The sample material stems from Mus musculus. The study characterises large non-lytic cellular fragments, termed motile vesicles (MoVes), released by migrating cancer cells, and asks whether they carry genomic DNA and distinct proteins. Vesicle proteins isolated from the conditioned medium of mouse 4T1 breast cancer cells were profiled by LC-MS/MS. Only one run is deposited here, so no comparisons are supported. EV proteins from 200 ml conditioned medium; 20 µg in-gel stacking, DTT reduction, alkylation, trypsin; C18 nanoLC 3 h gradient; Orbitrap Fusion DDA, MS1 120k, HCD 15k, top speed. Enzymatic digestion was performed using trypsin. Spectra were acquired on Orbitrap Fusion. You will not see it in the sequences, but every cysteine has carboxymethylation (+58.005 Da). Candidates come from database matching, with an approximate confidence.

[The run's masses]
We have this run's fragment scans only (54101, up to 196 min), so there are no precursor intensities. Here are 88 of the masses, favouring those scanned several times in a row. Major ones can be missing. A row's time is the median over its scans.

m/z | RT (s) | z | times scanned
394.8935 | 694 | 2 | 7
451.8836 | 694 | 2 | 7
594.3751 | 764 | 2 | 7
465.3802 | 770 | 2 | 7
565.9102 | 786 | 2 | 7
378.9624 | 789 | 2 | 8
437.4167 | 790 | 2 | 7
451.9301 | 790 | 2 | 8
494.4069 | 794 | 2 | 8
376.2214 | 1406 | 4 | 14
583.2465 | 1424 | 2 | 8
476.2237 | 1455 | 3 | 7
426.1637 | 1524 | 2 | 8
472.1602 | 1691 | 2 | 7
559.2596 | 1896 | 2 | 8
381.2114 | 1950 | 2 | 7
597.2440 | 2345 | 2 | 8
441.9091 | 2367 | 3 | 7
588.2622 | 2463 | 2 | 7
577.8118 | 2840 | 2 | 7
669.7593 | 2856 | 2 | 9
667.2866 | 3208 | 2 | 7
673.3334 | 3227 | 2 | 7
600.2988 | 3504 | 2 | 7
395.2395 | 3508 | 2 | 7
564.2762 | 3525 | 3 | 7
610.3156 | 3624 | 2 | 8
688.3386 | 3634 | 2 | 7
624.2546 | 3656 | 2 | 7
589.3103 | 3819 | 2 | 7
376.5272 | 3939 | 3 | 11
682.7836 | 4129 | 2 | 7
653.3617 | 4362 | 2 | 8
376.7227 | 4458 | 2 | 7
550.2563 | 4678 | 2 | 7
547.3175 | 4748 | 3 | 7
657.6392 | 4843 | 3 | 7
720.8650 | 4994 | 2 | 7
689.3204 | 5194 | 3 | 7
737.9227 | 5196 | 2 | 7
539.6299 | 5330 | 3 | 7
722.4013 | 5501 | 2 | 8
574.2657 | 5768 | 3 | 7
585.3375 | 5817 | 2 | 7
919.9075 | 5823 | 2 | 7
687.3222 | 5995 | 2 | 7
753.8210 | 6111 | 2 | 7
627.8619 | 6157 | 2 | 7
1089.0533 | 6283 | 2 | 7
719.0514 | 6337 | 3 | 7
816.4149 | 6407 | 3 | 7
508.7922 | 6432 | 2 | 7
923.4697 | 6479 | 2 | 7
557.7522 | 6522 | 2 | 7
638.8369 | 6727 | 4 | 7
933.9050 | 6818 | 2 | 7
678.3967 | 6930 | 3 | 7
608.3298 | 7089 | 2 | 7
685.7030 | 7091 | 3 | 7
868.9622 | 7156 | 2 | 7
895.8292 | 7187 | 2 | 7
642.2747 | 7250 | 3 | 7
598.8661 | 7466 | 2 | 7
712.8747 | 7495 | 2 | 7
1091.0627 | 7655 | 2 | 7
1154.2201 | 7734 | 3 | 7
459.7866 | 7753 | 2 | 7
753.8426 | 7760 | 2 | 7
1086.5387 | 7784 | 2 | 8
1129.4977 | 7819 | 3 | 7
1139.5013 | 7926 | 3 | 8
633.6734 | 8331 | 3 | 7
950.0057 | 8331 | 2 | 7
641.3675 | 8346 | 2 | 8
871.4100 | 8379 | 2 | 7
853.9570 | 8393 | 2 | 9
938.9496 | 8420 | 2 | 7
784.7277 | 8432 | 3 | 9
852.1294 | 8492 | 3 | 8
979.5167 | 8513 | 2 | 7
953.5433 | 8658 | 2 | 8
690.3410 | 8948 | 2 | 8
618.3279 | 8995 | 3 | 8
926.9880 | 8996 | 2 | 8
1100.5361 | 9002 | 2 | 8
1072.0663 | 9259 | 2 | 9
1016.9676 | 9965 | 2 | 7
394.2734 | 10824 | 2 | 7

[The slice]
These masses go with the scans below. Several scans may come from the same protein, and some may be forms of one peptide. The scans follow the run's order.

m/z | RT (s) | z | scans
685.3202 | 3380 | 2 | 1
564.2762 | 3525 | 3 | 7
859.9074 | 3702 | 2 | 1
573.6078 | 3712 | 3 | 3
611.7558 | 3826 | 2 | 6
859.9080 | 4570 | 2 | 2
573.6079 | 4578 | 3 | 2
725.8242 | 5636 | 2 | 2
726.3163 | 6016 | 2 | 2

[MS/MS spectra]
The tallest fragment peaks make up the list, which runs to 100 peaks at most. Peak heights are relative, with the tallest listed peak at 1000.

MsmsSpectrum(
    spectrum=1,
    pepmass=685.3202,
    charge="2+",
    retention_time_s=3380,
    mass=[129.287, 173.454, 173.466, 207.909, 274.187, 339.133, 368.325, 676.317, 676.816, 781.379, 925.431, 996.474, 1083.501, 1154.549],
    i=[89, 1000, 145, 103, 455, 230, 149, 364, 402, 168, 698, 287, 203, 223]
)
Ion assignments: 274.187 = y2; 781.379 = y7; 925.431 = y9; 996.474 = y10; 1083.501 = y11; 1154.549 = y12; 676.317 = parent-18^2; 676.816 = parent-17^2
First choice: QSASAGSGSFTDVR [fairly high, 90%]
Source protein: Fibronectin (Fn1, P11276)

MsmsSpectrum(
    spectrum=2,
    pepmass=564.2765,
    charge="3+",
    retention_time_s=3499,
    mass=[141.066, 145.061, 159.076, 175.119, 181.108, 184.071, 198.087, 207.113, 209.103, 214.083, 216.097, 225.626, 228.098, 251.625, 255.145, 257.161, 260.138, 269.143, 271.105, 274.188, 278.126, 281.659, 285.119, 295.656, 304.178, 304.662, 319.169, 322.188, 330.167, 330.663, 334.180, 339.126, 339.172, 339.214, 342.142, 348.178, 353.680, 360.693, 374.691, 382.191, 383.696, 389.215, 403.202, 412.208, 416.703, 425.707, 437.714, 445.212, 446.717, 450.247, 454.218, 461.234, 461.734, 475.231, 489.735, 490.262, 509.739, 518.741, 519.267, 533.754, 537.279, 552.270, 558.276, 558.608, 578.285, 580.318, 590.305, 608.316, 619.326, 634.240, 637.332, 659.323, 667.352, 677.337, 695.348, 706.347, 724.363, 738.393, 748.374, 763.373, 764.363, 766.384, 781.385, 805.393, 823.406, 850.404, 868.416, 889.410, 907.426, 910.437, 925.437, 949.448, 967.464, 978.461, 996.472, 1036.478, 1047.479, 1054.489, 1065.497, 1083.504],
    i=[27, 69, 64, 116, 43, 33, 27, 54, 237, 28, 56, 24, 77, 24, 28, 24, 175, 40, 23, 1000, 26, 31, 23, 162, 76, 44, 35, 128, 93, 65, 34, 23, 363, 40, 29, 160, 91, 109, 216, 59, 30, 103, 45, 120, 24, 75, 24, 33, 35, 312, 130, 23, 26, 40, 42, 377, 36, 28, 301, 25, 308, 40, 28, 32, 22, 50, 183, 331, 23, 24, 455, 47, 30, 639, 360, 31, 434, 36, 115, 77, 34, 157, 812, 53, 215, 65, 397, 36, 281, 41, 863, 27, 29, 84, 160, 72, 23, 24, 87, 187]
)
Relative to scan 1, this peptide measures about 321.18 Da heavier. Recurring here: that scan's y2, y7, y9, y10 and y11.
Ion assignments: 175.119 = y1; 274.188 = y2; 389.215 = y3; 490.262 = y4; 637.332 = y5; 319.169 = y5^2; 724.363 = y6; 781.385 = y7; 868.416 = y8; 925.437 = y9; 996.472 = y10; 1083.504 = y11; 209.103 = b2; 322.188 = b3; 450.247 = b4; 225.626 = b4^2; 537.279 = b5; 269.143 = b5^2; 608.316 = b6; 304.662 = b6^2; 695.348 = b7; 348.178 = b7^2; 766.384 = b8; 383.696 = b8^2; 823.406 = b9; 412.208 = b9^2; 910.437 = b10; 967.464 = b11; 1054.489 = b12; 257.161 = y2-17; 619.326 = y5-18; 706.347 = y6-18; 353.680 = y6-18^2; 763.373 = y7-18; 764.363 = y7-17; 382.191 = y7-18^2; 850.404 = y8-18; 425.707 = y8-18^2; 907.426 = y9-18; 454.218 = y9-18^2; 978.461 = y10-18; 489.735 = y10-18^2; 1065.497 = y11-18; 304.178 = b3-18; 519.267 = b5-18; 260.138 = b5-18^2; 590.305 = b6-18; 295.656 = b6-18^2; 677.337 = b7-18; 339.172 = b7-18^2; 748.374 = b8-18; 374.691 = b8-18^2; 805.393 = b9-18; 403.202 = b9-18^2; 446.717 = b10-18^2; 949.448 = b11-18; 475.231 = b11-18^2; 1036.478 = b12-18; 518.741 = b12-18^2; 181.108 = a2; 580.318 = a6; 667.352 = a7; 738.393 = a8; 558.276 = parent-18^3; 141.066 = SA-18 internal; 145.061 = GS internal; 159.076 = SA internal; 198.087 = QS-18 internal; 216.097 = QS internal; 558.608 = parent-18^3+i
First choice: HALQSASAGSGSFTDVR [high, 99%]
Source protein: Fibronectin (Fn1, P11276)

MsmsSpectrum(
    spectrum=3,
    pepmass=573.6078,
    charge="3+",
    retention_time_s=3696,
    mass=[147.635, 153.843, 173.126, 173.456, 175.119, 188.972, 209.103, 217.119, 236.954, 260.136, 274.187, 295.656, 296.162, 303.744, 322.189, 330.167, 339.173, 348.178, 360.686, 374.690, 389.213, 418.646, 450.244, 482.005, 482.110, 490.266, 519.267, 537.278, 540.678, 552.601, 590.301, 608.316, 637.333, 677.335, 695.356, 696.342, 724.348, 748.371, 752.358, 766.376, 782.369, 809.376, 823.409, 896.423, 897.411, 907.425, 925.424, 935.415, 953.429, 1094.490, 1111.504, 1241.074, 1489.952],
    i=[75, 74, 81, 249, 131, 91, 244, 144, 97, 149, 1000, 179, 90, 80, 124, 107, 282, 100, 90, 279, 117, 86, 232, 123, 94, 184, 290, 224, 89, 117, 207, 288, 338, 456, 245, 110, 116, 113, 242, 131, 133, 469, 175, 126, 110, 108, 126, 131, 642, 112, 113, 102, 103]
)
Against scan 2, this peptide measures about 27.99 Da heavier. Recurring here: scan 2's b7^2, b8, b9, y1, y2, y3, y4 and y5. Moved by the same mass: that scan's y6 to 752.358, y7 to 809.376, y8 to 896.423, y9 to 953.429, y11 to 1111.504.
Ion assignments: 175.119 = y1; 274.187 = y2; 389.213 = y3; 490.266 = y4; 637.333 = y5; 752.358 = y6; 809.376 = y7; 896.423 = y8; 953.429 = y9; 1111.504 = y11; 209.103 = b2; 322.189 = b3; 450.244 = b4; 537.278 = b5; 608.316 = b6; 695.356 = b7; 348.178 = b7^2; 766.376 = b8; 823.409 = b9; 935.415 = y9-18; 1094.490 = y11-17; 782.369 = y16-18^2; 519.267 = b5-18; 260.136 = b5-18^2; 590.301 = b6-18; 295.656 = b6-18^2; 677.335 = b7-18; 339.173 = b7-18^2; 748.371 = b8-18; 374.690 = b8-18^2
First choice: HALQSASAGSGS[Formyl]FTDVR [fairly high, 90%]
Source protein: Fibronectin (Fn1, P11276)

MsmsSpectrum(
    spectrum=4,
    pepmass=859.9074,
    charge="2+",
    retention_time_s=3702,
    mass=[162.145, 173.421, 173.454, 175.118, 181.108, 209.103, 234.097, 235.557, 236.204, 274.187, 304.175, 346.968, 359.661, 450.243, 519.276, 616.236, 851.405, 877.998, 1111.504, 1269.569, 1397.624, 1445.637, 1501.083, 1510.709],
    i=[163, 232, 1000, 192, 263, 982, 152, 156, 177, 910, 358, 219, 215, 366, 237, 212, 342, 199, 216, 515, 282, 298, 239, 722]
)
Ion assignments: 175.118 = y1; 274.187 = y2; 1111.504 = y11; 1269.569 = y13; 1397.624 = y14; 1510.709 = y15; 209.103 = b2; 450.243 = b4; 851.405 = b9; 1445.637 = b15; 304.175 = b3-18; 519.276 = b5-18; 181.108 = a2
First choice: HALQSAS[Formyl]AGSGSFTDVR [very low, 20%] or HALQSASAGS[Formyl]GSFTDVR [very low, 5%] or HALQSASAGSGS[Formyl]FTDVR [very low, 5%]
Same sequence; the site is what is uncertain.
Source protein: Fibronectin (Fn1, P11276), if the peptide is right

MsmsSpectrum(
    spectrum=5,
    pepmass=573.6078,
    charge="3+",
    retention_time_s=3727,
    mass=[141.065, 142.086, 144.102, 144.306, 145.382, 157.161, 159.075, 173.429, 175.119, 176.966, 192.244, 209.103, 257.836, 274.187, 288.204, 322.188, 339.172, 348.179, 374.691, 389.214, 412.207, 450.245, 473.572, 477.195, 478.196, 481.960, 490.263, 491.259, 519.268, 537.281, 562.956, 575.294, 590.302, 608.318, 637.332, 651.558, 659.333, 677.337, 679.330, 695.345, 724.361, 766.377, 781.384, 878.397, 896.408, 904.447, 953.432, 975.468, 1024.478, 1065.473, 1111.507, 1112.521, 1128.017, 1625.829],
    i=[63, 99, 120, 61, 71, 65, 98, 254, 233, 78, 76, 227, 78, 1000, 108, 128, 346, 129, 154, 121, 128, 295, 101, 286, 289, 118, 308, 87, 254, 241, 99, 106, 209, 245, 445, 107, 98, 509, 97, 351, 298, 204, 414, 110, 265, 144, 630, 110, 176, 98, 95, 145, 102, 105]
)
Same precursor as scan 3. A modification may sit on another residue here, which would move the fragments between the two sites. Shared peaks include that scan's y1, y2, y3, y4, y5, y8, y9 and y11.
Ion assignments: 175.119 = y1; 274.187 = y2; 389.214 = y3; 490.263 = y4; 637.332 = y5; 724.361 = y6; 781.384 = y7; 896.408 = y8; 953.432 = y9; 1024.478 = y10; 1111.507 = y11; 209.103 = b2; 322.188 = b3; 450.245 = b4; 537.281 = b5; 608.318 = b6; 695.345 = b7; 348.179 = b7^2; 766.377 = b8; 412.207 = b9^2; 878.397 = y8-18; 519.268 = b5-18; 590.302 = b6-18; 677.337 = b7-18; 339.172 = b7-18^2; 374.691 = b8-18^2; 141.065 = SA-18 internal; 159.075 = SA internal
First choice: HALQSASAGS[Formyl]GSFTDVR [fairly high, 90%]
Source protein: Fibronectin (Fn1, P11276)

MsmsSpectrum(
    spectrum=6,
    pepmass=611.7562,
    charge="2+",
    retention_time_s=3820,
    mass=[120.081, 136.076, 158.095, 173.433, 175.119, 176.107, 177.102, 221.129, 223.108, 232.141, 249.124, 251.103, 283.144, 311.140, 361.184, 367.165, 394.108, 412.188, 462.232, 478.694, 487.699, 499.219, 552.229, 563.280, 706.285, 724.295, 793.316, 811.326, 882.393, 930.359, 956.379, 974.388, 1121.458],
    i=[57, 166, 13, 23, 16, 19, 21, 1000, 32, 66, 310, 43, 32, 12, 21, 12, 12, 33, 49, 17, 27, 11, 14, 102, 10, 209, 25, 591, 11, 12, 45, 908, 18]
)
Ion assignments: 175.119 = y1; 232.141 = y2; 361.184 = y3; 462.232 = y4; 563.280 = y5; 724.295 = y6; 811.326 = y7; 974.388 = y8; 487.699 = y8^2; 1121.458 = y9; 249.124 = b2; 412.188 = b3; 499.219 = b4; 158.095 = y1-17; 706.285 = y6-18; 793.316 = y7-18; 956.379 = y8-18; 478.694 = y8-18^2; 552.229 = y9-18^2; 221.129 = a2; 223.108 = YS-28 internal; 251.103 = YS internal; 283.144 = FY-28 internal; 311.140 = FY internal; 120.081 = F immonium; 136.076 = Y immonium
First choice: TFYSCTTEGR [high, 99%]
Source protein: Fibronectin (Fn1, P11276)

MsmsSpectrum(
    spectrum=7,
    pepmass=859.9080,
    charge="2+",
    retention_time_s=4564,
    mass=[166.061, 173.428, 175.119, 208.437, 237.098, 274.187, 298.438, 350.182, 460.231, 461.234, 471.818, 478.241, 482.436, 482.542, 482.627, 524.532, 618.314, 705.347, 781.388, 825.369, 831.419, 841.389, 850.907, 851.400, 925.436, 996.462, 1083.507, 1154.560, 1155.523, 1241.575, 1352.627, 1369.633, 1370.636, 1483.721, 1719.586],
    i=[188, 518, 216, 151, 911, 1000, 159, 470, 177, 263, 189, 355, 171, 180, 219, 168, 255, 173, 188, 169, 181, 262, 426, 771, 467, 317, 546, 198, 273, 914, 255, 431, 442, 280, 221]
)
Same neutral mass as scan 5, in a different charge state, but 14 min later. A modification may sit on another residue here, which would move the fragments between the two sites. Recurring here: that scan's y1, y2 and y7.
Ion assignments: 175.119 = y1; 274.187 = y2; 781.388 = y7; 925.436 = y9; 1083.507 = y11; 1241.575 = y13; 1369.633 = y14; 166.061 = b1; 237.098 = b2; 350.182 = b3; 478.241 = b4; 851.400 = b9; 460.231 = b4-18; 850.907 = parent-18^2; 1370.636 = y14+i
First choice: [Formyl]-HALQSASAGSGSFTDVR [fairly high, 90%]
Source protein: Fibronectin (Fn1, P11276)

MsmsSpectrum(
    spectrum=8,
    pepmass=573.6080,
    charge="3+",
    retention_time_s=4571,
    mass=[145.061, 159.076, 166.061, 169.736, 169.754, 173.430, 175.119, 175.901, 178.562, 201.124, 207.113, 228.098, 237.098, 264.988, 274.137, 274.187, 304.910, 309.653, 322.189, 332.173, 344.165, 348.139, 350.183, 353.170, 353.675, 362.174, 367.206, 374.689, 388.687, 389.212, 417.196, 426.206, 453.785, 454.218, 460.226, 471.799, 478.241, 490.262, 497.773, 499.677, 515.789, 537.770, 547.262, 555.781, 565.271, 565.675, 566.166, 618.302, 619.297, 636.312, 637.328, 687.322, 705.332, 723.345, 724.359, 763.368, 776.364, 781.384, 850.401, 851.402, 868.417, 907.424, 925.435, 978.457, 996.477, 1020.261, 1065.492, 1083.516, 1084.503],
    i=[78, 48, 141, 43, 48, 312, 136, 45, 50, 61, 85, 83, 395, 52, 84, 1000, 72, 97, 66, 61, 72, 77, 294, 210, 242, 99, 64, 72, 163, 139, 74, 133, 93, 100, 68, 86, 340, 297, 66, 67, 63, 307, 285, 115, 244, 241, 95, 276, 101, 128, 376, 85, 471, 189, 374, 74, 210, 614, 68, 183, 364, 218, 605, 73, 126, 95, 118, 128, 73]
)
The same precursor as scan 3, but 15 min later. A modification may sit on another residue here, which would move the fragments between the two sites. The peaks in common include scan 3's y1, y2, y3, y4 and y5.
Ion assignments: 175.119 = y1; 274.187 = y2; 389.212 = y3; 490.262 = y4; 637.328 = y5; 724.359 = y6; 781.384 = y7; 868.417 = y8; 925.435 = y9; 996.477 = y10; 1083.516 = y11; 166.061 = b1; 237.098 = b2; 350.183 = b3; 478.241 = b4; 565.271 = b5; 636.312 = b6; 723.345 = b7; 362.174 = b7^2; 851.402 = b9; 426.206 = b9^2; 353.675 = y6-18^2; 763.368 = y7-18; 850.401 = y8-18; 907.424 = y9-18; 454.218 = y9-18^2; 978.457 = y10-18; 1065.492 = y11-18; 332.173 = b3-18; 460.226 = b4-18; 547.262 = b5-18; 274.137 = b5-18^2; 618.302 = b6-18; 309.653 = b6-18^2; 705.332 = b7-18; 353.170 = b7-18^2; 776.364 = b8-18; 388.687 = b8-18^2; 417.196 = b9-18^2; 322.189 = a3; 145.061 = GS internal; 159.076 = SA internal
First choice: [Formyl]-HALQSASAGSGSFTDVR [fairly high, 85%]
Source protein: Fibronectin (Fn1, P11276)

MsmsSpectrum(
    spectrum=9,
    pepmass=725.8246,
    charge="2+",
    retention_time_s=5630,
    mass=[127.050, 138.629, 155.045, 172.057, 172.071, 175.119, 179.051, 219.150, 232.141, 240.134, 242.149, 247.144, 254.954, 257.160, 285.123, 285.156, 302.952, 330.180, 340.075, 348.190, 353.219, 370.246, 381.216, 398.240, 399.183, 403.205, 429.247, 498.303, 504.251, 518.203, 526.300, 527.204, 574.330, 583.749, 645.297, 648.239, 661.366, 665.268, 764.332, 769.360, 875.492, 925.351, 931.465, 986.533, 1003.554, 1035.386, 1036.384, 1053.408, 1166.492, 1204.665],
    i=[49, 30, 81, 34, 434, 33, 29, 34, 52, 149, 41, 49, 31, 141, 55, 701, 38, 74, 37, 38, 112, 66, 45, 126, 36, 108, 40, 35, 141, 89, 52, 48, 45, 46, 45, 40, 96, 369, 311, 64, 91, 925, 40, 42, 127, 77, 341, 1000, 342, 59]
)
Ion assignments: 175.119 = y1; 232.141 = y2; 403.205 = y4; 504.251 = y5; 665.268 = y6; 764.332 = y7; 925.351 = y8; 1053.408 = y9; 527.204 = y9^2; 1166.492 = y10; 583.749 = y10^2; 172.071 = b2; 285.156 = b3; 398.240 = b4; 526.300 = b5; 648.239 = y6-17; 1036.384 = y9-17; 518.203 = y9-18^2; 155.045 = b2-17; 381.216 = b4-17; 769.360 = b7-17; 257.160 = a3; 370.246 = a4; 498.303 = a5; 242.149 = LQ internal
First choice: GNLLQCVCTGNGR [high, 99%]
Source protein: Fibronectin (Fn1, P11276)

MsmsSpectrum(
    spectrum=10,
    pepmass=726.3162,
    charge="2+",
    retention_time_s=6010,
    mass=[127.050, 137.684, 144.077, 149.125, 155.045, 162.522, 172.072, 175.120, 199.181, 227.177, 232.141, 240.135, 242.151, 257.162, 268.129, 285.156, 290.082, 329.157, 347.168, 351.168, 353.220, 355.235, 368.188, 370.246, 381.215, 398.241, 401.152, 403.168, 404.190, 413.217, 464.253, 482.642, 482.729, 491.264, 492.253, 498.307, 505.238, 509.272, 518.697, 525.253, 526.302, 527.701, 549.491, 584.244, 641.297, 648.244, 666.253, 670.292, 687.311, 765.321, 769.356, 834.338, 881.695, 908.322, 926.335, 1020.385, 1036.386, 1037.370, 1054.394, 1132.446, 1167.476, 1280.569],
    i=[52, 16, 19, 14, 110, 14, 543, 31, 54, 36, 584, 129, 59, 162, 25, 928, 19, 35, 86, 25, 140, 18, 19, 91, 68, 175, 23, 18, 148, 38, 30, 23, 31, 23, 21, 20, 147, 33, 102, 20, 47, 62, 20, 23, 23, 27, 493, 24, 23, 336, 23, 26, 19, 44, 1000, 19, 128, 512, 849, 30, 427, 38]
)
Against scan 9, this peptide measures about 0.98 Da heavier. Shared peaks include scan 9's b2, b3, b4, b5, y1 and y2. Moved by the same mass: that scan's y4 to 404.190, y5 to 505.238, y6 to 666.253, y7 to 765.321, y8 to 926.335.
Ion assignments: 175.120 = y1; 232.141 = y2; 347.168 = y3; 404.190 = y4; 505.238 = y5; 666.253 = y6; 765.321 = y7; 926.335 = y8; 1054.394 = y9; 527.701 = y9^2; 1167.476 = y10; 584.244 = y10^2; 1280.569 = y11; 172.072 = b2; 285.156 = b3; 398.241 = b4; 526.302 = b5; 687.311 = b6; 329.157 = y3-18; 648.244 = y6-18; 908.322 = y8-18; 1036.386 = y9-18; 1037.370 = y9-17; 518.697 = y9-18^2; 155.045 = b2-17; 268.129 = b3-17; 381.215 = b4-17; 509.272 = b5-17; 670.292 = b6-17; 769.356 = b7-17; 144.077 = a2; 257.162 = a3; 370.246 = a4; 498.307 = a5; 199.181 = LL-28 internal; 227.177 = LL internal; 242.151 = LQ internal; 290.082 = QC internal; 355.235 = LLQ internal; 403.168 = LQC internal
First choice: GNLLQCVCTGN[Deamidated]GR [high, 99%]
Source protein: Fibronectin (Fn1, P11276)

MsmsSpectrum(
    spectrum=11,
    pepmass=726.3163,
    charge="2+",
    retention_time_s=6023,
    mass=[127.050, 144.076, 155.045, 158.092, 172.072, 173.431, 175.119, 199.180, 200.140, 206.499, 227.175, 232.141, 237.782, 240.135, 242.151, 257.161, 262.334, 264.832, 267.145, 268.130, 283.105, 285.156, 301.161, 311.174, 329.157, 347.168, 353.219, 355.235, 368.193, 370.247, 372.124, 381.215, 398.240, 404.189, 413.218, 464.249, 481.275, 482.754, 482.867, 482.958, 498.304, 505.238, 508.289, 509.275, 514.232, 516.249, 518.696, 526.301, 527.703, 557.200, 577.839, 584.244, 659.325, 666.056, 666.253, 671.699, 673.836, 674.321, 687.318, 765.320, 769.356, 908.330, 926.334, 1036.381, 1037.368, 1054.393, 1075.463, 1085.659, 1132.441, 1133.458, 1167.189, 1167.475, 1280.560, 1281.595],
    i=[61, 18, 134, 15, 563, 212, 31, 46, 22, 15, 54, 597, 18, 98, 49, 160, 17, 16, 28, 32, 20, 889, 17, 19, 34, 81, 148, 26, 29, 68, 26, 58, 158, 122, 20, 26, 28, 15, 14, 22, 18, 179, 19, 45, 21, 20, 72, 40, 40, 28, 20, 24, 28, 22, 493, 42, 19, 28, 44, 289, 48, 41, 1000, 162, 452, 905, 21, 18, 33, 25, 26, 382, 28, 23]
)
Same precursor as scan 10 and at about the same time. Shared peaks include that scan's y6, y7, y8, y9, y9^2, y10, y10^2 and y11.
Ion assignments: 175.119 = y1; 232.141 = y2; 347.168 = y3; 404.189 = y4; 505.238 = y5; 666.253 = y6; 765.320 = y7; 926.334 = y8; 1054.393 = y9; 527.703 = y9^2; 1167.475 = y10; 584.244 = y10^2; 1280.560 = y11; 172.072 = b2; 285.156 = b3; 398.240 = b4; 526.301 = b5; 687.318 = b6; 158.092 = y1-17; 329.157 = y3-18; 908.330 = y8-18; 1036.381 = y9-18; 1037.368 = y9-17; 518.696 = y9-18^2; 155.045 = b2-17; 267.145 = b3-18; 268.130 = b3-17; 381.215 = b4-17; 508.289 = b5-18; 509.275 = b5-17; 769.356 = b7-17; 144.076 = a2; 257.161 = a3; 370.247 = a4; 498.304 = a5; 199.180 = LL-28 internal; 227.175 = LL internal; 242.151 = LQ internal; 355.235 = LLQ internal; 516.249 = LLQC internal
First choice: GNLLQCVCTGN[Deamidated]GR [high, 99%]
Source protein: Fibronectin (Fn1, P11276)

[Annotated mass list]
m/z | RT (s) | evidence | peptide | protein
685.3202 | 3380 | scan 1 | QSASAGSGSFTDVR | Fn1
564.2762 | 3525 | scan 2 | HALQSASAGSGSFTDVR | Fn1
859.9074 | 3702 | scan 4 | HALQSAS[Formyl]AGSGSFTDVR (only a guess) | Fn1, if the peptide is right
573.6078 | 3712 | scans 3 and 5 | HALQSASAGS[Formyl]GSFTDVR | Fn1
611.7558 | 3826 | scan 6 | TFYSCTTEGR | Fn1
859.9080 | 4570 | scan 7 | [Formyl]-HALQSASAGSGSFTDVR | Fn1
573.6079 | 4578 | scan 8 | [Formyl]-HALQSASAGSGSFTDVR | Fn1
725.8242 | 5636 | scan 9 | GNLLQCVCTGNGR | Fn1
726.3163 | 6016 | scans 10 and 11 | GNLLQCVCTGN[Deamidated]GR | Fn1

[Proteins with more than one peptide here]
- Scans 1, 2, 3, 5, 6, 7, 8, 9, 10 and 11: 4 peptides of Fibronectin (Fn1, P11276). These scans cover residues 254-266, 274-290 and 370-379 of its 2477 residues. Scan 4 may belong here too.